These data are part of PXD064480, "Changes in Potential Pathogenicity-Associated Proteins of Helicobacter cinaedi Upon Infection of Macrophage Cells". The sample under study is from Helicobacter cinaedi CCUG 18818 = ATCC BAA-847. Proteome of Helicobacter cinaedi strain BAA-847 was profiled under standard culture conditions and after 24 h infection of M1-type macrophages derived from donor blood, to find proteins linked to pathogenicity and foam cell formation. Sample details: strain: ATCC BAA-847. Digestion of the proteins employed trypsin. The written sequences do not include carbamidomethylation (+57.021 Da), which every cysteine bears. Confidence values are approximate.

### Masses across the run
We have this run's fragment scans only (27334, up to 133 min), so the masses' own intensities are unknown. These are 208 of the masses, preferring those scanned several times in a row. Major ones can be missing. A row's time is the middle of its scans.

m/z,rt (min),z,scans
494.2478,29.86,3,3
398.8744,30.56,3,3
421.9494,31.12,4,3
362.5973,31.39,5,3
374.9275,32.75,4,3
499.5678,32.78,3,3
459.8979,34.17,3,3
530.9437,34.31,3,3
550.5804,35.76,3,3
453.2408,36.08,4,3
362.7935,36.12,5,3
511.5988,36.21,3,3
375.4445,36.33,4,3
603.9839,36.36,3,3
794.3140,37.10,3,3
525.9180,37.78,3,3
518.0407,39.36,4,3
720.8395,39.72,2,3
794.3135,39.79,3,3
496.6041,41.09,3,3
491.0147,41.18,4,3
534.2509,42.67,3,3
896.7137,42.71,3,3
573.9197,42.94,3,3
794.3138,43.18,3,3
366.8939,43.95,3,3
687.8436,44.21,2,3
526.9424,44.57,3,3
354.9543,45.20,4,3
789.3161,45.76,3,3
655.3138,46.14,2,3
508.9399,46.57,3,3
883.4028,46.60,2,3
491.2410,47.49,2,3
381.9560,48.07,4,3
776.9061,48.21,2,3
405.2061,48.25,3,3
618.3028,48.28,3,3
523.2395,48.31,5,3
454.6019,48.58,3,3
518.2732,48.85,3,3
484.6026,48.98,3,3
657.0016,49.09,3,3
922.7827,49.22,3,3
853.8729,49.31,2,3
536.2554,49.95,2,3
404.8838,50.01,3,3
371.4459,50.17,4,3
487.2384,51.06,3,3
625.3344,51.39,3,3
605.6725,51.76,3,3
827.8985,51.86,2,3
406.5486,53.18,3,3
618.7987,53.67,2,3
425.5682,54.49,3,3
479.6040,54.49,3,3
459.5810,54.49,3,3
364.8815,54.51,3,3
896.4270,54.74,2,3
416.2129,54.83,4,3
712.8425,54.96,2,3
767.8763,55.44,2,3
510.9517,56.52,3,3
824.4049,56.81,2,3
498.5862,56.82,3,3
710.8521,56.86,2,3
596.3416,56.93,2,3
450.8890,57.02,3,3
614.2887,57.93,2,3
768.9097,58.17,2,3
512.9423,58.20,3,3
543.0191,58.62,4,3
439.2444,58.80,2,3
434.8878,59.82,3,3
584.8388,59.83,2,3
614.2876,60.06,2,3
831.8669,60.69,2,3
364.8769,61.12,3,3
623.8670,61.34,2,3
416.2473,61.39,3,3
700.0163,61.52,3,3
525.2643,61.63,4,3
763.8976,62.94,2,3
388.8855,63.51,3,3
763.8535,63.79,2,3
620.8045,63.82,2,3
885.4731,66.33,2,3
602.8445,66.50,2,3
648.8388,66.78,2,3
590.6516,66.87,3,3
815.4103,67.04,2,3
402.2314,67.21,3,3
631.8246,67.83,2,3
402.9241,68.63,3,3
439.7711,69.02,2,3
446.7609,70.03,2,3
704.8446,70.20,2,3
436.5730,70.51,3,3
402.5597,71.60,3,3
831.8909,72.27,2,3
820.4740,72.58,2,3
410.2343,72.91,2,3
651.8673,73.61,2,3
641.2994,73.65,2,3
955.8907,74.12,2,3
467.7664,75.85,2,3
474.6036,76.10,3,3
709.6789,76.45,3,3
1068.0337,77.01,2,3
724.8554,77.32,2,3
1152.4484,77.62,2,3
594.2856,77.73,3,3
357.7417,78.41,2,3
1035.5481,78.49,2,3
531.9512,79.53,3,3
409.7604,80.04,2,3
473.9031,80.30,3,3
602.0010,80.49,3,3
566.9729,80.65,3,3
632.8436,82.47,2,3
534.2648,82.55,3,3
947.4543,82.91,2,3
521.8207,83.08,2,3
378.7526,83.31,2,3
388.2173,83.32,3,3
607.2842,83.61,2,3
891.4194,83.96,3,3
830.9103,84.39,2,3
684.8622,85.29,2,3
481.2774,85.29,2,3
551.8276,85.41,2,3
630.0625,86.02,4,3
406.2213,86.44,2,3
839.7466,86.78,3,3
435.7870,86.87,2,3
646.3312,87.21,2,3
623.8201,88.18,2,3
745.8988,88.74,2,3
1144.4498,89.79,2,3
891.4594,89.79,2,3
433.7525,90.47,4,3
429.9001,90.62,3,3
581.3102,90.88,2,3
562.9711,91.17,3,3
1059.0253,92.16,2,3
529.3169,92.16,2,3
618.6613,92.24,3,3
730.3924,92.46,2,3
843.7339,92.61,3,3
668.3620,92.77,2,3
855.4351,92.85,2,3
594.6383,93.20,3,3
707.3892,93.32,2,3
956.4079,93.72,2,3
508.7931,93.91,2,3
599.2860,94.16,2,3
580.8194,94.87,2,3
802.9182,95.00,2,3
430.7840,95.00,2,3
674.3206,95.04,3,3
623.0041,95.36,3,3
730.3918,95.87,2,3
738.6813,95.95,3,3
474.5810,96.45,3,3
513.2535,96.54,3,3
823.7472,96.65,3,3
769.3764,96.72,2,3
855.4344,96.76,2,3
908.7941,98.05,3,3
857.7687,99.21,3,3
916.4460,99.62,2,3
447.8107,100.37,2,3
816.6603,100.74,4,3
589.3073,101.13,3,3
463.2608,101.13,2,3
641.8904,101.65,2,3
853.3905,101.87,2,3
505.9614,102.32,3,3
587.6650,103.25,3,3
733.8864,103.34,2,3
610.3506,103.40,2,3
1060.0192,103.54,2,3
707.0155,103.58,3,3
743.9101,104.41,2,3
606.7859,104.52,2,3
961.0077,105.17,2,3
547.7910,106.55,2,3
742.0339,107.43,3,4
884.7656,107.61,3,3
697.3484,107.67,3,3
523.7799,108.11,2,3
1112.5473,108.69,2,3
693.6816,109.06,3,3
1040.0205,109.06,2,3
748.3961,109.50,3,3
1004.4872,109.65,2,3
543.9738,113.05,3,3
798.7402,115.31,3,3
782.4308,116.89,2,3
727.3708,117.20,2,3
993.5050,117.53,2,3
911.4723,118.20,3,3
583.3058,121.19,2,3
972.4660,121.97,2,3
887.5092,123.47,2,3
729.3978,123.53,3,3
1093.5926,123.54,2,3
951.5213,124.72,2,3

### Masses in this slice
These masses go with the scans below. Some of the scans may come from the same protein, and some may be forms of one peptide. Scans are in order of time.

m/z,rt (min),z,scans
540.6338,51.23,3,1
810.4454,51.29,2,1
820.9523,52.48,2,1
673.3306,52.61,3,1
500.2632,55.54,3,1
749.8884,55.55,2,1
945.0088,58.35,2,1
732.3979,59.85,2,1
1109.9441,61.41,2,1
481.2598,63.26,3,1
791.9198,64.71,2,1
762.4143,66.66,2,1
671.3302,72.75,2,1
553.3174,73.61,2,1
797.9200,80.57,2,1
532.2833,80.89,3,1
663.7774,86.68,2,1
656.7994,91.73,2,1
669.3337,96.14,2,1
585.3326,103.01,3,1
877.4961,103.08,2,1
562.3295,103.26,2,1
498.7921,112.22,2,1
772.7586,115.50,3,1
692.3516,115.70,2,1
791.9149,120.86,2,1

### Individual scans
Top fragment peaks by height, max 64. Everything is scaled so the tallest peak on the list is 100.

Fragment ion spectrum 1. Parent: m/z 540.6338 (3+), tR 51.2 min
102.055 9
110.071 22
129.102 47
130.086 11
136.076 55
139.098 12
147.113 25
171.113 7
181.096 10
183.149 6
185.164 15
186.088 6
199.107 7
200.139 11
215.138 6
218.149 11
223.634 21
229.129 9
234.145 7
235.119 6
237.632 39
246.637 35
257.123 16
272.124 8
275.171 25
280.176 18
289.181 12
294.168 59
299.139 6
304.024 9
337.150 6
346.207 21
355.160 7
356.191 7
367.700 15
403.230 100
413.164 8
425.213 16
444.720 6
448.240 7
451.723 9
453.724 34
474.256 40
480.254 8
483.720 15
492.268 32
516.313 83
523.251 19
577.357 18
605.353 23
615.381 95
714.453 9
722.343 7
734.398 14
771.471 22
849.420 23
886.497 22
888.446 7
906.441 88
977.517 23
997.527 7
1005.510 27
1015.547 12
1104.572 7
Proposed peptide: RHPTIEDGVVIGAGAK
Chance of being right: 99%
Also possible: none
From: Serine acetyltransferase (cysE, A0AAI8QI69)
Assigned peaks: imm. E 102.06; imm. H 110.07; y(1)-H2O 129.10; y(1)-NH3 130.09; y(1) 147.11; int(IG) 171.11; int(PT-H2O) 181.10; int(GAG) 186.09; int(PT) 199.11; y(2)-H2O 200.14; int(TI) 215.14; y(2) 218.15; int(HP) 235.12; b(4)-H2O^2+ 237.63; b(4)^2+ 246.64; int(GAGA) 257.12; int(DGV) 272.12; y(3) 275.17; b(2) 294.17; y(4) 346.21; b(6)^2+ 367.70; y(5) 403.23; b(7)^2+ 425.21; b(8)-H2O^2+ 444.72; b(8)^2+ 453.72; b(4)-H2O 474.26; b(4) 492.27; y(6) 516.31; a(5) 577.36; b(5) 605.35; y(7) 615.38; y(8) 714.45; b(6) 734.40; y(9) 771.47; b(7) 849.42; y(10) 886.50; b(8) 906.44; a(9) 977.52; y(11)-H2O 997.53; b(9) 1005.51; y(11) 1015.55; b(10) 1104.57

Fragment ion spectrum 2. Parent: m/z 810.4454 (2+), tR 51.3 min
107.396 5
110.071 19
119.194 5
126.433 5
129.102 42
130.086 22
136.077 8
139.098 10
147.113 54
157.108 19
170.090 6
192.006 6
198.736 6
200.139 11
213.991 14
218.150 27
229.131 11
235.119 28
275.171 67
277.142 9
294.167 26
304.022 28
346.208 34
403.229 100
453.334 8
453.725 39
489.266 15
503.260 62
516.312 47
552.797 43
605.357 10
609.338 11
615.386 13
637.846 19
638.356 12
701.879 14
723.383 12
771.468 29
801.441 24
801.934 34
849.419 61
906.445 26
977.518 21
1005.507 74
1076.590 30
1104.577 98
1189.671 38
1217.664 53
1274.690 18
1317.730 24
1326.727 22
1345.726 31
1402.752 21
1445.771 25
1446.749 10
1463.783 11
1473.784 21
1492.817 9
The same neutral mass as scan 1, in a different charge state and at about the same time. Recurring here: scan 1's y(1), y(2), y(3), y(4), y(5), y(6), y(7) and y(9).
Proposed peptide: RHPTIEDGVVIGAGAK
Chance of being right: 99%
Also possible: none
From: Serine acetyltransferase (cysE, A0AAI8QI69)
Assigned peaks: imm. H 110.07; y(1)-H2O 129.10; y(1)-NH3 130.09; y(1) 147.11; y(2)-H2O 200.14; y(2) 218.15; int(HP) 235.12; y(3) 275.17; b(2)-NH3 277.14; b(2) 294.17; y(4) 346.21; y(5) 403.23; b(8)^2+ 453.73; b(9)^2+ 503.26; y(6) 516.31; b(10)^2+ 552.80; b(5) 605.36; b(11)^2+ 609.34; y(7) 615.39; b(12)^2+ 637.85; b(14)^2+ 701.88; y(15)-H2O^2+ 723.38; y(9) 771.47; p-H2O^2+ 801.44; p-NH3^2+ 801.93; b(7) 849.42; b(8) 906.45; a(9) 977.52; b(9) 1005.51; a(10) 1076.59; b(10) 1104.58; a(11) 1189.67; b(11) 1217.66; b(12) 1274.69; a(13) 1317.73; y(14) 1326.73; b(13) 1345.73; b(14) 1402.75; y(15)-H2O 1445.77; y(15)-NH3 1446.75; y(15) 1463.78; b(15) 1473.78

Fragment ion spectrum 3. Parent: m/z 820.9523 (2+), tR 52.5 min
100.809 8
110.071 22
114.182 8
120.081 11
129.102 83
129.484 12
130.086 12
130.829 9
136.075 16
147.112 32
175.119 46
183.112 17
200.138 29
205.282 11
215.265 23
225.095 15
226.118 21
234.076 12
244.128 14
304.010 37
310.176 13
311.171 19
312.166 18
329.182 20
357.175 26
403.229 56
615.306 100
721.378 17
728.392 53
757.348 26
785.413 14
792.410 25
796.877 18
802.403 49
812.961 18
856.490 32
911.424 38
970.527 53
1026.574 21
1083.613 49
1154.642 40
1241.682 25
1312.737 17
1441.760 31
Proposed peptide: AKEASAINKLPDIDR
Chance of being right: 99%
Also possible: none
From: Serine acetyltransferase (cysE, A0AAI8QI69)
Assigned peaks: y(1) 175.12; b(2)-NH3 183.11; b(2) 200.14; b(3)-H2O 311.17; b(3) 329.18; y(3) 403.23; y(5) 615.31; y(13)^2+ 721.38; y(6) 728.39; b(8) 785.41; y(7) 856.49; y(8) 970.53; y(9) 1083.61; y(10) 1154.64; y(11) 1241.68; y(13) 1441.76

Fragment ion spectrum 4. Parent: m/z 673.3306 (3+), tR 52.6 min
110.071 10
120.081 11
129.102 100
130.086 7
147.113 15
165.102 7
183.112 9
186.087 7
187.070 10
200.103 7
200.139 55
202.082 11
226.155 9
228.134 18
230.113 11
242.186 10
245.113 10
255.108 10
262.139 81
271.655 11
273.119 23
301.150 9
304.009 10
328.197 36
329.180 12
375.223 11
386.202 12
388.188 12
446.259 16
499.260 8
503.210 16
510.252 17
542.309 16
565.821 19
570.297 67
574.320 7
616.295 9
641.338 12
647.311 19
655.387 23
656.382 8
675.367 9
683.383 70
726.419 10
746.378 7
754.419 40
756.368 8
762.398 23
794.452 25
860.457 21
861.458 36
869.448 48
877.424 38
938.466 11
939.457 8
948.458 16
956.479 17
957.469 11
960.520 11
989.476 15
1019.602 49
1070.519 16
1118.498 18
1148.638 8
Proposed peptide: LDRNAIADSNADSTQAIKD
Chance of being right: 99%
Also possible: none
From: Glutamate--tRNA ligase (gltX, A0AAI8QG78)
Assigned peaks: y(2)-NH3 245.11; int(SNA-H2O) 255.11; y(2) 262.14; int(SNA) 273.12; int(TQA) 301.15; y(6)-H2O^2+ 329.18; y(3) 375.22; y(4) 446.26; b(4) 499.26; b(5) 570.30; y(5) 574.32; a(6) 655.39; y(6) 675.37; b(6) 683.38; a(7) 726.42; b(7) 754.42; y(7) 762.40; b(8) 869.45; y(8) 877.42; b(9)-H2O 938.47; b(9)-NH3 939.46; y(9) 948.46; b(9) 956.48; b(10) 1070.52

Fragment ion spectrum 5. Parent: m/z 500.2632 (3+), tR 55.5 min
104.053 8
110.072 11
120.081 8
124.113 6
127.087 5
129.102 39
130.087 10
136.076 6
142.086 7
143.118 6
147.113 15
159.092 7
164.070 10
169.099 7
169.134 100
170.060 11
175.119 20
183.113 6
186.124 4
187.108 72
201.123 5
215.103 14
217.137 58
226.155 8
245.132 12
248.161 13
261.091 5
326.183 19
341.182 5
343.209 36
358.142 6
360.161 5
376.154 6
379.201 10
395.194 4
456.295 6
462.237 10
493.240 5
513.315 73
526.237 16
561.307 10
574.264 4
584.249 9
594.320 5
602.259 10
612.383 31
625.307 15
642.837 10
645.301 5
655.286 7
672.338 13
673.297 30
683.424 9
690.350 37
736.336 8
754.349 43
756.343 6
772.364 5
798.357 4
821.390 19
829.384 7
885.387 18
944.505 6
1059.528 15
Proposed peptide: DVPKDCTAVGIPAR
Chance of being right: 99%
Also possible: none
From: Serine acetyltransferase (cysE, A0AAI8QI69)
Assigned peaks: y(1) 175.12; a(2) 187.11; b(2) 215.10; y(3)-NH3 326.18; int(PKD) 341.18; y(3) 343.21; y(4) 456.30; y(5) 513.32; y(11)^2+ 594.32; int(PKDCT) 602.26; y(6) 612.38; y(12)^2+ 642.84; int(PKDCTA) 673.30; y(7) 683.42; b(7)-H2O 798.36; y(9) 944.51; y(10) 1059.53

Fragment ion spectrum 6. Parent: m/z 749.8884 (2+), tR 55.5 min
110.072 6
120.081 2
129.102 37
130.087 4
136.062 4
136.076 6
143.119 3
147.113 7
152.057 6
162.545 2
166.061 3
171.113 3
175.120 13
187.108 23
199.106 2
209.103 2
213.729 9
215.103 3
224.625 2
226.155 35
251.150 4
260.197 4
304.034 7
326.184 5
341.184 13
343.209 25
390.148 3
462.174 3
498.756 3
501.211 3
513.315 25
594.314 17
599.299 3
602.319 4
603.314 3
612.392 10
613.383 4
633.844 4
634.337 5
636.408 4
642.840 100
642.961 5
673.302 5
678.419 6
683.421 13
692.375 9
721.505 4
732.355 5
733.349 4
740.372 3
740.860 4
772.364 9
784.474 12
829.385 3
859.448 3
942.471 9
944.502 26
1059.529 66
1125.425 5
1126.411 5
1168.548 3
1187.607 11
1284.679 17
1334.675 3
Same neutral mass as scan 5, at another charge and at about the same time. Shared peaks include that scan's y(1), y(3), y(5), y(7), y(9), y(10), y(11)^2+ and y(12)^2+.
Proposed peptide: DVPKDCTAVGIPAR
Chance of being right: 99%
Also possible: none
From: Serine acetyltransferase (cysE, A0AAI8QI69)
Assigned peaks: int(AV-CO) 143.12; int(AV) 171.11; y(1) 175.12; a(2) 187.11; b(2) 215.10; int(PK) 226.16; y(3)-NH3 326.18; int(PKD) 341.18; y(3) 343.21; int(PKDC) 501.21; y(5) 513.32; y(11)^2+ 594.31; y(12)^2+ 642.84; int(PKDCTA) 673.30; y(7) 683.42; y(13)^2+ 692.38; y(8) 784.47; y(9) 944.50; y(10) 1059.53; y(12) 1284.68

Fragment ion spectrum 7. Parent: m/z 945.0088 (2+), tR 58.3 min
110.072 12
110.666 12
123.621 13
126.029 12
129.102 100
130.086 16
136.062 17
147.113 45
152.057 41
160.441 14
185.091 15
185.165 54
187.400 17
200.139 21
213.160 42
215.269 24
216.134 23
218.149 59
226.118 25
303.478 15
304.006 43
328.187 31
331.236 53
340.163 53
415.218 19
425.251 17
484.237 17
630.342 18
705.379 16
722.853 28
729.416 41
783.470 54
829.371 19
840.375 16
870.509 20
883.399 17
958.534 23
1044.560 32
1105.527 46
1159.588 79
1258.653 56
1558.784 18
Proposed peptide: not identified
A peptide near this m/z would explain some peaks: IVDSSKVDSSSPQNIIAK/2 at m/z 944.51, with y(1) 147.11; b(2) 213.16; y(2) 218.15; b(3) 328.19; y(3) 331.24; b(4) 415.22; b(6) 630.34; b(7) 729.42; y(7) 783.47; y(8) 870.51; y(11) 1159.59

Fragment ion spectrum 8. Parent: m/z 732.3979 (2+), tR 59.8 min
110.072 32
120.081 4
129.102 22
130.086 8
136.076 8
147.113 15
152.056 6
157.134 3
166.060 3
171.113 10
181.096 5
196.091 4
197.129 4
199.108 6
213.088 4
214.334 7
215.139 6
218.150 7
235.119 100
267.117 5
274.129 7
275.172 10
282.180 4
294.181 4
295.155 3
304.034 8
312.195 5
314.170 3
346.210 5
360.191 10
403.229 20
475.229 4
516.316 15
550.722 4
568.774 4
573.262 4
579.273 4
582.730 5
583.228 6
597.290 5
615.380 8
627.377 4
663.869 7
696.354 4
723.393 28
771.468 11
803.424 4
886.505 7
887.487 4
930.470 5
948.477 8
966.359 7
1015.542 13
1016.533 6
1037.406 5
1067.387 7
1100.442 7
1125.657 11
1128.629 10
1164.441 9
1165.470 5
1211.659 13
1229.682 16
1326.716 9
Compared with scan 2, the neutral mass is about 156.09 Da lighter. Recurring here: that scan's y(2), y(3), y(4), y(5), y(6), y(7), y(9) and y(14). Moved by the same mass: scan 2's b(10) to 948.48 (b(9) here).
Proposed peptide: HPTIEDGVVIGAGAK
Chance of being right: 99%
Also possible: none
From: Serine acetyltransferase (cysE, A0AAI8QI69)
Assigned peaks: imm. H 110.07; y(1)-H2O 129.10; y(1)-NH3 130.09; y(1) 147.11; int(IG) 171.11; int(PT-H2O) 181.10; int(TI-H2O) 197.13; int(PT) 199.11; int(TI) 215.14; y(2) 218.15; b(2) 235.12; y(3) 275.17; int(PTI-H2O) 294.18; int(PTI) 312.20; y(4) 346.21; y(5) 403.23; y(6) 516.32; y(7) 615.38; y(14)^2+ 663.87; p-H2O^2+ 723.39; y(9) 771.47; y(10) 886.51; b(9)-H2O 930.47; b(9) 948.48; y(11) 1015.54; y(12) 1128.63; y(13)-H2O 1211.66; y(13) 1229.68; y(14) 1326.72

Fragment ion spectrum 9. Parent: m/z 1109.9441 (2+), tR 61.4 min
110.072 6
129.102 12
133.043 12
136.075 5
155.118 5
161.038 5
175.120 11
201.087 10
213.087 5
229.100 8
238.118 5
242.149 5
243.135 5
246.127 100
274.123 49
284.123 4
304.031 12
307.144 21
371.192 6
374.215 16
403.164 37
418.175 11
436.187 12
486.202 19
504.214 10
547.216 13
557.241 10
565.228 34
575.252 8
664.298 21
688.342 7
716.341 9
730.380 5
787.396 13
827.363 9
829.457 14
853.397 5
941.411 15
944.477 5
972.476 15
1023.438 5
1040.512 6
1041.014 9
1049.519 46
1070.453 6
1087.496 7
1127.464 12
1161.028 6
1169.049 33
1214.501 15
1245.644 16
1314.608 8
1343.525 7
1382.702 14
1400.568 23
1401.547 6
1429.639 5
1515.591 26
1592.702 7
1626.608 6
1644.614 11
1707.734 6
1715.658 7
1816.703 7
Proposed peptide: CIETAEN(+0.98)GESGENYVEECK
Chance of being right: 98%
Also possible: none
From: Glutamate--tRNA ligase (gltX, A0AAI8QG78)
Assigned peaks: y(1)-H2O 129.10; a(1) 133.04; imm. Y 136.08; int(AE) 201.09; int(IE) 243.14; a(2) 246.13; b(2) 274.12; y(2) 307.14; b(3) 403.16; y(3)-H2O 418.18; y(3) 436.19; b(4)-H2O 486.20; b(4) 504.21; y(4)-H2O 547.22; b(5)-H2O 557.24; y(4) 565.23; b(5) 575.25; y(5) 664.30; y(6) 827.36; y(7) 941.41; y(8) 1070.45; y(9) 1127.46; y(10) 1214.50; y(11) 1343.53; y(12) 1400.57; y(13) 1515.59; y(14)-H2O 1626.61; y(14) 1644.61; y(15) 1715.66; y(16) 1816.70

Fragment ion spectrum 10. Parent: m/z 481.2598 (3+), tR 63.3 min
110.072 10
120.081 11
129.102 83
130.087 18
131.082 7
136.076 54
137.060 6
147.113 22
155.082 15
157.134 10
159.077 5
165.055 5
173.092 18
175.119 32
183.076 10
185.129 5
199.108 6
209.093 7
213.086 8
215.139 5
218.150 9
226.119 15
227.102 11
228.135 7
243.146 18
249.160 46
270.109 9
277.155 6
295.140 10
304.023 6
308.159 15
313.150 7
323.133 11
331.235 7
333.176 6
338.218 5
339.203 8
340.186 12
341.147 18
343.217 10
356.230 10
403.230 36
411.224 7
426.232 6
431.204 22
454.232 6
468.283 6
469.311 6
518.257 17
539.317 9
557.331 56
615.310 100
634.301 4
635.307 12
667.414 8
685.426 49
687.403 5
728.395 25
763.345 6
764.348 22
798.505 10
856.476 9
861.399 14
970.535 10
Compared with scan 3, the neutral mass is about 199.13 Da lighter. Recurring here: scan 3's y(1), y(3), y(5), y(6) and y(8).
Proposed peptide: EASAINKLPDIDR
Chance of being right: 99%
Also possible: none
From: Serine acetyltransferase (cysE, A0AAI8QI69)
Assigned peaks: a(2) 173.09; y(1) 175.12; b(2)-H2O 183.08; b(3)-H2O 270.11; y(5)^2+ 308.16; b(4)-H2O 341.15; int(INK) 356.23; y(3) 403.23; b(5)-H2O 454.23; int(INKL) 469.31; y(4) 518.26; y(5) 615.31; y(6) 728.40; y(8) 970.54

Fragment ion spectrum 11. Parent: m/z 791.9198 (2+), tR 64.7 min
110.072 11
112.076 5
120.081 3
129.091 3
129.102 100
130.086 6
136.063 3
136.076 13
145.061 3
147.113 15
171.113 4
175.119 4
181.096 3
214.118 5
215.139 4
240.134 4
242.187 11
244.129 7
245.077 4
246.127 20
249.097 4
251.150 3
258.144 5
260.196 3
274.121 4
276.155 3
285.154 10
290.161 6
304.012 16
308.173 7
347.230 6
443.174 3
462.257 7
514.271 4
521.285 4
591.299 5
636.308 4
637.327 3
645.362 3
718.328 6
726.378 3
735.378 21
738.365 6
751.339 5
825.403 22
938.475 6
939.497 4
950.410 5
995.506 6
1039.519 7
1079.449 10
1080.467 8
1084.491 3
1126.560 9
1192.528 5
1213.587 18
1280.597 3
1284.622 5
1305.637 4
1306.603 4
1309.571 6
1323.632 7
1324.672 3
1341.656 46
Proposed peptide: IKGASSTISFEDSIK
Chance of being right: 99%
Also possible: none
From: Glutamate--tRNA ligase (gltX, A0AAI8QG78)
Assigned peaks: imm. F 120.08; y(1)-H2O 129.10; y(1)-NH3 130.09; y(1) 147.11; b(2) 242.19; y(2) 260.20; y(3) 347.23; y(4) 462.26; y(5) 591.30; b(7) 645.36; y(14)-H2O^2+ 726.38; y(14)^2+ 735.38; y(6) 738.37; y(7) 825.40; y(8) 938.48; y(9) 1039.52; y(10) 1126.56; y(11) 1213.59; y(12) 1284.62; b(13)-H2O 1305.64; b(13)-NH3 1306.60; b(13) 1323.63; y(13) 1341.66

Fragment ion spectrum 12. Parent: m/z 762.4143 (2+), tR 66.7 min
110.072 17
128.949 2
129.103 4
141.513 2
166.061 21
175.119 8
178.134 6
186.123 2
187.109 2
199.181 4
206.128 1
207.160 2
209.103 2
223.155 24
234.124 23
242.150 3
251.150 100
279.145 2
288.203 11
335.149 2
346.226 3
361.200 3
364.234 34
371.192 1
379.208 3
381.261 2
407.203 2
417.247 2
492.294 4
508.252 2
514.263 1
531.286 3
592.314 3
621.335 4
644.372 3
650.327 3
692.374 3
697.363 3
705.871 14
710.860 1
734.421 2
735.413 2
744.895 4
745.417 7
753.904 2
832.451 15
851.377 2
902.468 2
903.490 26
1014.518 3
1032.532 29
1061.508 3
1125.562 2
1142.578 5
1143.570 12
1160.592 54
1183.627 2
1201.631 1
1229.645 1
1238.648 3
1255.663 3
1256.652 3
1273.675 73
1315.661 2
Proposed peptide: LHLQEASTLNEIR
Chance of being right: 99%
Also possible: none
From: Glutamate--tRNA ligase (gltX, A0AAI8QG78)
Assigned peaks: imm. H 110.07; y(1) 175.12; a(2) 223.16; int(LQ) 242.15; b(2) 251.15; y(2) 288.20; b(3)-H2O 346.23; b(3) 364.23; int(LQE) 371.19; int(HLQ) 379.21; y(3) 417.25; b(4) 492.29; y(9)-NH3^2+ 508.25; y(4)-NH3 514.26; y(4) 531.29; b(5) 621.34; y(5) 644.37; b(6) 692.37; y(12)-NH3^2+ 697.36; y(12)^2+ 705.87; y(6) 745.42; p-NH3^2+ 753.90; y(7) 832.45; y(8) 903.49; y(9)-H2O 1014.52; y(9) 1032.53; y(10)-H2O 1142.58; y(10)-NH3 1143.57; y(10) 1160.59; y(11)-H2O 1255.66; y(11)-NH3 1256.65; y(11) 1273.68

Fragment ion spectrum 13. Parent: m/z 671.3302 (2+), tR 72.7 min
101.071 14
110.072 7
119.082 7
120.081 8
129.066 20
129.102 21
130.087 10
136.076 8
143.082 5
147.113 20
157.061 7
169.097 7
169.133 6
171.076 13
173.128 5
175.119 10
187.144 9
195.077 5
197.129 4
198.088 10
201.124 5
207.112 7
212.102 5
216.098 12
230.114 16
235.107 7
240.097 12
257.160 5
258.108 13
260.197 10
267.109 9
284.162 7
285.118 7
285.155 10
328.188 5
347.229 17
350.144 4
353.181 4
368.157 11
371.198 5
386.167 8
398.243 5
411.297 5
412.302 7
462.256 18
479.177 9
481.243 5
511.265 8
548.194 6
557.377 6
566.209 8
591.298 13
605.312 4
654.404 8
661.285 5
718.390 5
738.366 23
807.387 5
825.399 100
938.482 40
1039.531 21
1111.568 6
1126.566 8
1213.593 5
Against scan 11, the neutral mass is about 241.18 Da lighter. Shared peaks include scan 11's y(4), y(5), y(6), y(7), y(8), y(9), y(10) and y(11).
Proposed peptide: GASSTISFEDSIK
Chance of being right: 99%
Also possible: none
From: Glutamate--tRNA ligase (gltX, A0AAI8QG78)
Assigned peaks: a(2) 101.07; imm. F 120.08; b(2) 129.07; y(1)-H2O 129.10; y(1)-NH3 130.09; y(1) 147.11; int(IS-CO) 173.13; b(3)-H2O 198.09; int(IS) 201.12; int(SF-CO) 207.11; b(3) 216.10; int(SF) 235.11; y(2) 260.20; b(4)-H2O 285.12; y(3) 347.23; b(5)-H2O 386.17; y(4) 462.26; int(SFED) 479.18; y(9)-H2O^2+ 511.27; y(5) 591.30; y(6) 738.37; y(7)-H2O 807.39; y(7) 825.40; y(8) 938.48; y(9) 1039.53; y(10) 1126.57; y(11) 1213.59

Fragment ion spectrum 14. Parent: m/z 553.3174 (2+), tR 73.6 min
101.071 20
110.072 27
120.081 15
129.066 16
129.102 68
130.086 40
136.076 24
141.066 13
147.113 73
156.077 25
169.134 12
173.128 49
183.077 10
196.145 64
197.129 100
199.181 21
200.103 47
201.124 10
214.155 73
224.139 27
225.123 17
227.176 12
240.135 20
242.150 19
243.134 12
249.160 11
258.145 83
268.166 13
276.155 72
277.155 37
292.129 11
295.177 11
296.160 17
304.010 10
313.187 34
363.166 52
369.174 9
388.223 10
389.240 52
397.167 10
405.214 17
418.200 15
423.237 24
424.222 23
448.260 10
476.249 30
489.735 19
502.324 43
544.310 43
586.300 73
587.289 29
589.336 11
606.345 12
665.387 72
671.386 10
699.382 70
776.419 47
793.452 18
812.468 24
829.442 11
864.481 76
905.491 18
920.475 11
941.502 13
Proposed peptide: QLAQYLIEK
Chance of being right: 99%
Also possible: none
From: Glutamate--tRNA ligase (gltX, A0AAI8QG78)
Assigned peaks: a(1) 101.07; y(1)-H2O 129.10; y(1)-NH3 130.09; imm. Y 136.08; y(1) 147.11; int(LI-CO) 199.18; int(AQ) 200.10; a(2) 214.16; b(2)-H2O 224.14; b(2)-NH3 225.12; int(LI) 227.18; b(2) 242.15; int(IE) 243.13; int(YL-CO) 249.16; y(2)-H2O 258.15; y(2) 276.16; int(YL) 277.16; int(QY) 292.13; b(3)-H2O 295.18; b(3)-NH3 296.16; b(3) 313.19; int(AQY) 363.17; y(6)-H2O^2+ 388.22; y(3) 389.24; int(QYL) 405.21; b(4)-H2O 423.24; b(4)-NH3 424.22; int(LAQY) 476.25; y(4) 502.32; p-H2O^2+ 544.31; b(5)-H2O 586.30; y(5) 665.39; b(6)-H2O 699.38; y(6)-NH3 776.42; y(6) 793.45; b(7)-H2O 812.47; y(7) 864.48; b(8)-H2O 941.50

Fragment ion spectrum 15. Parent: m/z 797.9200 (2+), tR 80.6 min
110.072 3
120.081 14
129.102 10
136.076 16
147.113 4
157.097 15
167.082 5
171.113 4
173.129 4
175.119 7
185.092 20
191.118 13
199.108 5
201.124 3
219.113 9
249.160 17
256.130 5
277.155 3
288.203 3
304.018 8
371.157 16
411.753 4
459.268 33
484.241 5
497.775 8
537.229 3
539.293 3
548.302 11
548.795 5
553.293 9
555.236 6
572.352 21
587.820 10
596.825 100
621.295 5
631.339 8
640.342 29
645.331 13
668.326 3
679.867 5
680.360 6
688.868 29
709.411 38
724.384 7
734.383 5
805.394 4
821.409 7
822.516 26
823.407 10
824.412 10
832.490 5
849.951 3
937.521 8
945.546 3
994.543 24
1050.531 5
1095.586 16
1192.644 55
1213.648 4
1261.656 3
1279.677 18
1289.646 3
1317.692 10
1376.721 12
Proposed peptide: FAPSPTGDIHIGNLR
Chance of being right: 99%
Also possible: none
From: Glutamate--tRNA ligase (gltX, A0AAI8QG78)
Assigned peaks: imm. H 110.07; imm. F 120.08; int(PS-CO) 157.10; int(PS-H2O) 167.08; int(IG) 171.11; y(1) 175.12; int(PS) 185.09; a(2) 191.12; int(PT) 199.11; b(2) 219.11; int(APS) 256.13; y(2) 288.20; int(PTGD) 371.16; y(7)^2+ 411.75; y(4) 459.27; int(PTGDI) 484.24; y(9)^2+ 497.78; y(10)-H2O^2+ 539.29; y(10)^2+ 548.30; y(5) 572.35; y(11)-H2O^2+ 587.82; y(11)^2+ 596.83; int(PTGDIH) 621.30; y(12)-H2O^2+ 631.34; y(12)^2+ 640.34; y(13)-H2O^2+ 679.87; y(13)-NH3^2+ 680.36; y(13)^2+ 688.87; y(6) 709.41; y(14)^2+ 724.38; y(8) 937.52; y(9) 994.54; y(10) 1095.59; y(11) 1192.64; y(12)-H2O 1261.66; y(12) 1279.68; y(13) 1376.72

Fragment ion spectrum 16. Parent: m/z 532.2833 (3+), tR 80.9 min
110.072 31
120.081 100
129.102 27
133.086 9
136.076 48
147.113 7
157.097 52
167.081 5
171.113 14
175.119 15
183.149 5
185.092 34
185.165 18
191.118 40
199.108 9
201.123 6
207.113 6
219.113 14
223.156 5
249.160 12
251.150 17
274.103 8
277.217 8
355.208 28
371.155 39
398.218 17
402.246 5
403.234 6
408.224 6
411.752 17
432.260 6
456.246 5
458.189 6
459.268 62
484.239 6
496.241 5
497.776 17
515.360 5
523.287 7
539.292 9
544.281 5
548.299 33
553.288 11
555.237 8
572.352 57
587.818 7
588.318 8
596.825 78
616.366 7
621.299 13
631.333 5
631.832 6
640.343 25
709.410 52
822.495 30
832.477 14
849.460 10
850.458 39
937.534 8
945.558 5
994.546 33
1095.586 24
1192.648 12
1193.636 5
The same neutral mass as scan 15, at another charge and at about the same time. Recurring here: that scan's y(7)^2+, y(9), y(9)^2+, y(10), y(10)^2+, y(11), y(11)^2+ and y(12)^2+.
Proposed peptide: FAPSPTGDIHIGNLR
Chance of being right: 99%
Also possible: none
From: Glutamate--tRNA ligase (gltX, A0AAI8QG78)
Assigned peaks: imm. H 110.07; imm. F 120.08; int(PS-CO) 157.10; int(PS-H2O) 167.08; int(IG) 171.11; y(1) 175.12; int(PS) 185.09; a(2) 191.12; int(PT) 199.11; b(2) 219.11; int(IH-CO) 223.16; int(IH) 251.15; int(TGD) 274.10; y(6)^2+ 355.21; int(PTGD) 371.16; y(3) 402.25; y(7)-NH3^2+ 403.23; y(7)^2+ 411.75; y(4) 459.27; int(PTGDI) 484.24; y(9)^2+ 497.78; y(10)-H2O^2+ 539.29; y(10)^2+ 548.30; y(5) 572.35; y(11)-H2O^2+ 587.82; y(11)-NH3^2+ 588.32; y(11)^2+ 596.83; int(PTGDIH) 621.30; y(12)-H2O^2+ 631.33; y(12)-NH3^2+ 631.83; y(12)^2+ 640.34; y(6) 709.41; y(7) 822.50; y(9) 994.55; y(10) 1095.59; y(11) 1192.65

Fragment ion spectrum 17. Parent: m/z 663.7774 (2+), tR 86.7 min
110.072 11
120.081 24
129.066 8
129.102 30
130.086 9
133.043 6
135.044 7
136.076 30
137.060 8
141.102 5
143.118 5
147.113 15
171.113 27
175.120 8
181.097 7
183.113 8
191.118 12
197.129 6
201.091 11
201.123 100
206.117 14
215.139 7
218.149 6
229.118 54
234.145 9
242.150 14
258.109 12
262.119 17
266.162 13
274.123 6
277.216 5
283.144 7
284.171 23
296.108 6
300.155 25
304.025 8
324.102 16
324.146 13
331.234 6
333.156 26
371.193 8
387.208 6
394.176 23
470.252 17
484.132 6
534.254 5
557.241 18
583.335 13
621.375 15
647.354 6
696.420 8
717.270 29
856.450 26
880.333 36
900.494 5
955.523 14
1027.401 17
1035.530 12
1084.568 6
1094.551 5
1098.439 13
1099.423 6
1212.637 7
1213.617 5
Proposed peptide: DLAFYCYCSK
Chance of being right: 99%
Also possible: none
From: Glutamate--tRNA ligase (gltX, A0AAI8QG78)
Assigned peaks: imm. F 120.08; y(1)-H2O 129.10; y(1)-NH3 130.09; imm. C(cam) 133.04; imm. Y 136.08; y(1) 147.11; a(2) 201.12; b(2) 229.12; y(2) 234.15; int(YC-CO) 296.11; b(3) 300.16; int(YC) 324.10; y(3) 394.18; int(CYC) 484.13; y(4) 557.24; y(5) 717.27; y(6) 880.33; y(7) 1027.40; y(8) 1098.44
Likely also present: LGAEVCILWHK/2 at m/z 663.36, with b(2) 171.11; b(3) 242.15; y(2) 284.17; b(4) 371.19; y(3) 470.25; y(4) 583.34; y(5) 696.42; y(6) 856.45; y(7) 955.52; y(8) 1084.57

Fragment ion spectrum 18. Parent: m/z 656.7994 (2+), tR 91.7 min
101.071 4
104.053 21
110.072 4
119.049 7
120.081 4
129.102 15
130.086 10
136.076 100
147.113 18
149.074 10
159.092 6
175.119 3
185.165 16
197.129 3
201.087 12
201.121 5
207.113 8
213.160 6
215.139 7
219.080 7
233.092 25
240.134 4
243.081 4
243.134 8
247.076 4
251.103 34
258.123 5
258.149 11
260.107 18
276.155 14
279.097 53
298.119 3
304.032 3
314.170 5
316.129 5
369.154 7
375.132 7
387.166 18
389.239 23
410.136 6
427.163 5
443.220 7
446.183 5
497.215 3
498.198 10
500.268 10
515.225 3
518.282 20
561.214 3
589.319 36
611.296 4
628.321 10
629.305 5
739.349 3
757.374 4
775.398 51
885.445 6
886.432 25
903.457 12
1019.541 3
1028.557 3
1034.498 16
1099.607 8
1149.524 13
Proposed peptide: YDMQWAELEK
Chance of being right: 99%
Also possible: none
From: Glutamate--tRNA ligase (gltX, A0AAI8QG78)
Assigned peaks: imm. Q 101.07; imm. M 104.05; y(1)-H2O 129.10; y(1)-NH3 130.09; imm. Y 136.08; y(1) 147.11; imm. W 159.09; int(AE) 201.09; int(EL-CO) 215.14; int(DM-CO) 219.08; int(EL) 243.13; int(DM) 247.08; a(2) 251.10; int(WA) 258.12; int(MQ) 260.11; y(2) 276.16; b(2) 279.10; int(AEL) 314.17; int(WAE-H2O) 369.15; int(DMQ) 375.13; int(WAE) 387.17; y(3) 389.24; b(3) 410.14; int(MQW) 446.18; y(4)-H2O 500.27; int(QWAE) 515.23; y(4) 518.28; int(DMQW) 561.21; y(5) 589.32; y(6) 775.40; y(7)-H2O 885.45; y(7)-NH3 886.43; y(7) 903.46; y(8) 1034.50; y(9) 1149.52

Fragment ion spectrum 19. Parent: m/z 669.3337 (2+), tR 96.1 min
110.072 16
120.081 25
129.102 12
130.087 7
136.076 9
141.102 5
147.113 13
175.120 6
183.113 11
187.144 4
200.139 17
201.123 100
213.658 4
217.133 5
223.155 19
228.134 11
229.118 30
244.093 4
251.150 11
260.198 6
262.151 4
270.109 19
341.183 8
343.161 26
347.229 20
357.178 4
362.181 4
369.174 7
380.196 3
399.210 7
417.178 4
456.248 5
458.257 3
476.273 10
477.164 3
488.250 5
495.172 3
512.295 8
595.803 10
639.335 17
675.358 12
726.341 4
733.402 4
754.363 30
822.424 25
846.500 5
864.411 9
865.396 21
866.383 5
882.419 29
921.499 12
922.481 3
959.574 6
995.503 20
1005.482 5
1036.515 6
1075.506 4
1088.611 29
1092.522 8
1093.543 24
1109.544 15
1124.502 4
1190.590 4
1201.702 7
Proposed peptide: DLNLQDYESLK
Chance of being right: 99%
Also possible: none
From: Glutamate--tRNA ligase (gltX, A0AAI8QG78)
Assigned peaks: y(1)-H2O 129.10; y(1)-NH3 130.09; imm. Y 136.08; y(1) 147.11; int(LN-CO) 200.14; a(2) 201.12; int(LN) 228.13; b(2) 229.12; int(QD) 244.09; y(2) 260.20; b(3) 343.16; y(3) 347.23; int(LQD) 357.18; y(6)-NH3^2+ 369.17; b(4) 456.25; y(4)-H2O 458.26; y(4) 476.27; int(DYES) 495.17; y(5) 639.34; y(6) 754.36; y(7)-H2O 864.41; y(7)-NH3 865.40; y(7) 882.42; y(8) 995.50; y(9)-NH3 1092.52; y(9) 1109.54
Likely also present: HIEIIVSQMLR/2 at m/z 669.88, with y(1) 175.12; b(2) 251.15; b(3) 380.20; y(6) 733.40; y(8) 959.57; y(9) 1088.61; y(10) 1201.70

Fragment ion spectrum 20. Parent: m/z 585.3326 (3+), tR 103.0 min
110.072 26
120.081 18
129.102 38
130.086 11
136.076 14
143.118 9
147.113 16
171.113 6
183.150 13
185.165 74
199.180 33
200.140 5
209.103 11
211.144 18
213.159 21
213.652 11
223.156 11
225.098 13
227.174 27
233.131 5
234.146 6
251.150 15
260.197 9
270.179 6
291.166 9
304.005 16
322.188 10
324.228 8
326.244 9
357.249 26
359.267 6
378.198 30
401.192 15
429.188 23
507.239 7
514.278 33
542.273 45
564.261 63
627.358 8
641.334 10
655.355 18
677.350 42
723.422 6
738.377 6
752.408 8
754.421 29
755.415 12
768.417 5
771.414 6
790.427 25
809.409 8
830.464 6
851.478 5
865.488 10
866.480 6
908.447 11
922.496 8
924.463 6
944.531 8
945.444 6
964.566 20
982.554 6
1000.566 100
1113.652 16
Proposed peptide: VLGYAHLPIILGESGSK
Chance of being right: 99%
Also possible: none
From: Glutamate--tRNA ligase (gltX, A0AAI8QG78)
Assigned peaks: imm. H 110.07; y(1)-H2O 129.10; y(1)-NH3 130.09; imm. Y 136.08; int(LG-CO) 143.12; y(1) 147.11; int(LG) 171.11; int(LP-CO) 183.15; a(2) 185.17; int(II-CO) 199.18; int(AH) 209.10; int(LP) 211.14; b(2) 213.16; int(HL-CO) 223.16; int(II) 227.17; y(2) 234.15; int(HL) 251.15; b(3) 270.18; y(3) 291.17; int(AHL) 322.19; int(LPI) 324.23; y(4) 378.20; int(GYAH) 429.19; y(5) 507.24; y(6) 564.26; b(6) 641.33; y(7) 677.35; b(14)-H2O^2+ 723.42; b(7) 754.42; y(15)^2+ 771.41; y(8) 790.43; b(8) 851.48; b(9) 964.57; y(10)-H2O 982.55; y(10) 1000.57; y(11) 1113.65

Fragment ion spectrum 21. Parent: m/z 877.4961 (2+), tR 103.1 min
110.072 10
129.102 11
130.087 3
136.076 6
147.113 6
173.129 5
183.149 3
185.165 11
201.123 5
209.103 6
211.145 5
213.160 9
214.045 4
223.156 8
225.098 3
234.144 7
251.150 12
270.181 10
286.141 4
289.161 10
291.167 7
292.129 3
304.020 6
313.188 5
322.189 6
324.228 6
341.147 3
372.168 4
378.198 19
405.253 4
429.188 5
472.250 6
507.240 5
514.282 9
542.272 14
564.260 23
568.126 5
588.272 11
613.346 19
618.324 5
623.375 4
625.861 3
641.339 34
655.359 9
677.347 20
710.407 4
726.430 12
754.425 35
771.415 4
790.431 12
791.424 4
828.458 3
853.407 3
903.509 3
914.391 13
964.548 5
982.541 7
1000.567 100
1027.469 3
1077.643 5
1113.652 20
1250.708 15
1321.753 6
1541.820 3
Same neutral mass as scan 20, at another charge and at about the same time. The peaks in common include that scan's y(4), y(5), y(6), y(7), y(8), y(10), y(11) and y(15)^2+.
Proposed peptide: VLGYAHLPIILGESGSK
Chance of being right: 99%
Also possible: none
From: Glutamate--tRNA ligase (gltX, A0AAI8QG78)
Assigned peaks: imm. H 110.07; y(1)-H2O 129.10; y(1)-NH3 130.09; imm. Y 136.08; y(1) 147.11; int(LP-CO) 183.15; a(2) 185.17; int(AH) 209.10; int(LP) 211.15; b(2) 213.16; int(HL-CO) 223.16; y(2) 234.14; int(HL) 251.15; b(3) 270.18; y(3) 291.17; int(GYA) 292.13; int(AHL) 322.19; int(LPI) 324.23; int(YAH) 372.17; y(4) 378.20; int(GYAH) 429.19; y(5) 507.24; y(6) 564.26; a(6) 613.35; int(PIILGE) 623.38; y(12)^2+ 625.86; b(6) 641.34; y(7) 677.35; a(7) 726.43; b(7) 754.43; y(15)^2+ 771.42; y(8) 790.43; y(9) 903.51; y(10) 1000.57; b(10) 1077.64; y(11) 1113.65; y(12) 1250.71; y(13) 1321.75; y(15) 1541.82

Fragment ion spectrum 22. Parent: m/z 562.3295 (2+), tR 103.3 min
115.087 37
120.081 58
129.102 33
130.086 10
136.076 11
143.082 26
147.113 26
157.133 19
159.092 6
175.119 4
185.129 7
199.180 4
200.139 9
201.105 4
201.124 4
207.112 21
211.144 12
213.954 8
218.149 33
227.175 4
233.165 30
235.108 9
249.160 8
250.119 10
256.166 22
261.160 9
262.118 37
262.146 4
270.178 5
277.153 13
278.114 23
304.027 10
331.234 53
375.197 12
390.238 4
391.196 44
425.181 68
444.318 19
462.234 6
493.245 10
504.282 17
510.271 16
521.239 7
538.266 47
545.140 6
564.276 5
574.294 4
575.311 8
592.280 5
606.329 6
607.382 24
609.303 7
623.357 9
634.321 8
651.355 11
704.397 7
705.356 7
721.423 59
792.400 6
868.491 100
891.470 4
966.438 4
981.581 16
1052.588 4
Proposed peptide: AAIFNYIIAK
Chance of being right: 99%
Also possible: none
From: Glutamate--tRNA ligase (gltX, A0AAI8QG78)
Assigned peaks: a(2) 115.09; imm. F 120.08; y(1)-H2O 129.10; y(1)-NH3 130.09; imm. Y 136.08; b(2) 143.08; y(1) 147.11; int(AI-CO) 157.13; int(AI) 185.13; int(II-CO) 199.18; y(2)-H2O 200.14; y(2)-NH3 201.12; y(2) 218.15; int(II) 227.18; int(IF-CO) 233.17; int(YI-CO) 249.16; int(NY-CO) 250.12; b(3) 256.17; int(IF) 261.16; int(FN) 262.12; int(YI) 277.15; int(NY) 278.11; y(3) 331.23; int(YII) 390.24; int(NYI) 391.20; int(FNY) 425.18; y(4) 444.32; int(NYII) 504.28; int(IFNY) 538.27; y(5) 607.38; y(6)-NH3 704.40; y(6) 721.42; y(7) 868.49; y(8) 981.58

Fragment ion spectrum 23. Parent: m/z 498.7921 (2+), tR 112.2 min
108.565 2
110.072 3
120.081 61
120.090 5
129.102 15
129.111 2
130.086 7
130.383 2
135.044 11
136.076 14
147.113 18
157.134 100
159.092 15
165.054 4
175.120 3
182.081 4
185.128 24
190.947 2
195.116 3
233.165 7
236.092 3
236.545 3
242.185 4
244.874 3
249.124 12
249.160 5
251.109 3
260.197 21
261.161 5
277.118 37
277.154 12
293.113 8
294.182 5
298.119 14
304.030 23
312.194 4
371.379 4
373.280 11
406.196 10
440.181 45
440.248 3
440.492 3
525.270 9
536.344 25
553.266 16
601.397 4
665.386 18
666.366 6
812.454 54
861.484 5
Proposed peptide: ALFEYLLK
Chance of being right: 99%
Also possible: none
From: Serine acetyltransferase (cysE, A0AAI8QI69)
Assigned peaks: imm. F 120.08; y(1)-H2O 129.10; y(1)-NH3 130.09; imm. Y 136.08; y(1) 147.11; a(2) 157.13; b(2) 185.13; int(LF-CO) 233.17; y(2)-H2O 242.19; int(FE-CO) 249.12; int(YL-CO) 249.16; y(2) 260.20; int(LF) 261.16; int(FE) 277.12; int(YL) 277.15; int(EY) 293.11; y(3) 373.28; int(EYL) 406.20; int(FEY) 440.18; y(4) 536.34; int(LFEY) 553.27; y(5) 665.39; y(6) 812.45

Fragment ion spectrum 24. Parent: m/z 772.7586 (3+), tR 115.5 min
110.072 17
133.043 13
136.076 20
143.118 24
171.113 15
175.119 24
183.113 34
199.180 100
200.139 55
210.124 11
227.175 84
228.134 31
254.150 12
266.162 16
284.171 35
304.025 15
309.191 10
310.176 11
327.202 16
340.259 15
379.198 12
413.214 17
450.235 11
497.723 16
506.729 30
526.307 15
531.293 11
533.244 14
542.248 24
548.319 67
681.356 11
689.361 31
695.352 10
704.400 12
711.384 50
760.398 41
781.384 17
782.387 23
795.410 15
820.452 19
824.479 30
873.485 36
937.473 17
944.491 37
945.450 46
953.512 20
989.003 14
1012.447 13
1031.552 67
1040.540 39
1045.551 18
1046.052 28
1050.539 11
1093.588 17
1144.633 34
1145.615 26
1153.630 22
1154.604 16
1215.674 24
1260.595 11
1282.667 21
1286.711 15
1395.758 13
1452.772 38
Proposed peptide: ILLTGQTHGLELSEIYPYLR
Chance of being right: 99%
Also possible: none
From: Glutamate--tRNA ligase (gltX, A0AAI8QG78)
Assigned peaks: imm. H 110.07; imm. Y 136.08; int(GL-CO) 143.12; int(GL) 171.11; y(1) 175.12; a(2) 199.18; b(2) 227.18; b(3) 340.26; y(4)-NH3 531.29; y(4) 548.32; y(5) 711.38; y(13)^2+ 795.41; y(7) 953.51; y(17)^2+ 989.00; y(8) 1040.54; y(18)^2+ 1045.55; y(18)^2+ 13C 1046.05; y(19)-NH3^2+ 1093.59; y(9) 1153.63; y(10) 1282.67; y(11) 1395.76; y(12) 1452.77
Likely also present: QVVCAAGDGATAALSAIAYLEHK/3 at m/z 772.73, with b(2) 228.13; y(2) 284.17; b(3) 327.20; y(3) 413.21; y(5) 689.36; y(6) 760.40; y(7) 873.49; y(9) 1031.55; y(10) 1144.63; y(11) 1215.67; y(12) 1286.71

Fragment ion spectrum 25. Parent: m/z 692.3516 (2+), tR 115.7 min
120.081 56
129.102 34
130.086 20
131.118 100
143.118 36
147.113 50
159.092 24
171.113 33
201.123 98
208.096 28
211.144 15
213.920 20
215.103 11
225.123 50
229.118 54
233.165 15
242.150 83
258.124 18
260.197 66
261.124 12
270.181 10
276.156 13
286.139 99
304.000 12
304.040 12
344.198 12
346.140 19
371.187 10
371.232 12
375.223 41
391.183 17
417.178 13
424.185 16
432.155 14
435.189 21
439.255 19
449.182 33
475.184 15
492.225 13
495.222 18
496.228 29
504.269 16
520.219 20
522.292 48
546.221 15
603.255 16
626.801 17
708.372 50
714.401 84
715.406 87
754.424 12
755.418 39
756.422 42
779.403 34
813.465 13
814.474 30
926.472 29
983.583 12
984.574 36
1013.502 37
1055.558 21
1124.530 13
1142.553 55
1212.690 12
Proposed peptide: LQESFAWFDIK
Chance of being right: 99%
Also possible: none
From: Glutamate--tRNA ligase (gltX, A0AAI8QG78)
Assigned peaks: imm. F 120.08; y(1)-H2O 129.10; y(1)-NH3 130.09; y(1) 147.11; imm. W 159.09; b(2)-NH3 225.12; b(2) 242.15; y(2) 260.20; y(3) 375.22; int(ESFA) 435.19; int(WFD) 449.18; int(SFAW) 492.23; int(AWFD) 520.22; y(4) 522.29; y(10)-H2O^2+ 626.80; y(5) 708.37; y(6) 779.40; y(7) 926.47; y(8) 1013.50; y(9)-H2O 1124.53; y(9) 1142.55
Likely also present: VADLGLVPLLDEK/2 at m/z 691.40, with b(2) 171.11; y(2) 276.16; b(3) 286.14; y(3) 391.18; y(4) 504.27; y(6) 714.40; y(9) 983.58

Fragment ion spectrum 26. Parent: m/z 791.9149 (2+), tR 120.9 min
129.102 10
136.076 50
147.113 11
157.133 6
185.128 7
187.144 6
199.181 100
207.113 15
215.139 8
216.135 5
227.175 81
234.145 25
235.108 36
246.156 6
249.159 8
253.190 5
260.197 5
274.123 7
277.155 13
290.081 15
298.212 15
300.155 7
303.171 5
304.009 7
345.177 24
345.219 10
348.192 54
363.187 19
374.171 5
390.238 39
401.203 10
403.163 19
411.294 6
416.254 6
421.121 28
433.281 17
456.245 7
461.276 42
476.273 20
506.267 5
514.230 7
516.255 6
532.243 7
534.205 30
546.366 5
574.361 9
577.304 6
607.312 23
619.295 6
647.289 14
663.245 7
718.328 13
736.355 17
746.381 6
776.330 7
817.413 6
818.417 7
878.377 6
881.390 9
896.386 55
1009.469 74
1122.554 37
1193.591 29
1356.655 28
Proposed peptide: ILYAILCEMIESK
Chance of being right: 99%
Also possible: none
From: Glutamate--tRNA ligase (gltX, A0AAI8QG78)
Assigned peaks: y(1)-H2O 129.10; imm. Y 136.08; y(1) 147.11; int(AI-CO) 157.13; int(AI) 185.13; a(2) 199.18; int(YA-CO) 207.11; y(2)-H2O 216.14; b(2) 227.18; y(2) 234.15; int(YA) 235.11; int(LY-CO) 249.16; int(LC) 274.12; int(LY) 277.16; int(CE) 290.08; int(AIL) 298.21; y(3)-H2O 345.18; int(LYA) 348.19; y(3) 363.19; b(3) 390.24; int(LCE) 403.16; int(CEM) 421.12; a(4) 433.28; b(4) 461.28; y(4) 476.27; int(LCEM) 534.21; a(5) 546.37; b(5) 574.36; y(5) 607.31; y(6) 736.36; y(7)-H2O 878.38; y(7) 896.39; y(8) 1009.47; y(9) 1122.55; y(10) 1193.59; y(11) 1356.66

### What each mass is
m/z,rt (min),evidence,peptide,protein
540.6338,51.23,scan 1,RHPTIEDGVVIGAGAK,cysE
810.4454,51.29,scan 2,RHPTIEDGVVIGAGAK,cysE
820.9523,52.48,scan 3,AKEASAINKLPDIDR,cysE
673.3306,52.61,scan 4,LDRNAIADSNADSTQAIKD,gltX
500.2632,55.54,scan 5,DVPKDCTAVGIPAR,cysE
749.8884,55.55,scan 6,DVPKDCTAVGIPAR,cysE
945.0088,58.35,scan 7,unknown,-
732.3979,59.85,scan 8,HPTIEDGVVIGAGAK,cysE
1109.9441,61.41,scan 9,CIETAEN(+0.98)GESGENYVEECK,gltX
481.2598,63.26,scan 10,EASAINKLPDIDR,cysE
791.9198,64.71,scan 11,IKGASSTISFEDSIK,gltX
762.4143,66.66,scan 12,LHLQEASTLNEIR,gltX
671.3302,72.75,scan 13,GASSTISFEDSIK,gltX
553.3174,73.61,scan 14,QLAQYLIEK,gltX
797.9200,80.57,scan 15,FAPSPTGDIHIGNLR,gltX
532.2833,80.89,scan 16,FAPSPTGDIHIGNLR,gltX
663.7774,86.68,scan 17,DLAFYCYCSK,gltX
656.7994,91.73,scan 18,YDMQWAELEK,gltX
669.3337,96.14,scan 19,DLNLQDYESLK,gltX
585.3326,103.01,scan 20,VLGYAHLPIILGESGSK,gltX
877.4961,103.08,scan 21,VLGYAHLPIILGESGSK,gltX
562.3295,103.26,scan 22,AAIFNYIIAK,gltX
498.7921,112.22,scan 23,ALFEYLLK,cysE
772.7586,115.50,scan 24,ILLTGQTHGLELSEIYPYLR,gltX
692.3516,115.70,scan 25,LQESFAWFDIK,gltX
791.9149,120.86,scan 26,ILYAILCEMIESK,gltX

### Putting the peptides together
- Scans 1, 2, 3, 5, 6, 8, 10 and 23: 6 peptides of Serine acetyltransferase (cysE, A0AAI8QI69). These scans cover residues 128-143, 165-178 and 185-207 of its 252 residues.
- Scans 4, 9, 11, 12, 13, 14, 15, 16, 17, 18, 19, 20, 21, 22, 24, 25 and 26: 15 peptides of Glutamate--tRNA ligase (gltX, A0AAI8QG78). These scans cover residues 4-28, 80-98, 117-126, 136-150, 215-231, 272-282, 329-341, 352-394, 414-433 and 442-460 of its 460 residues.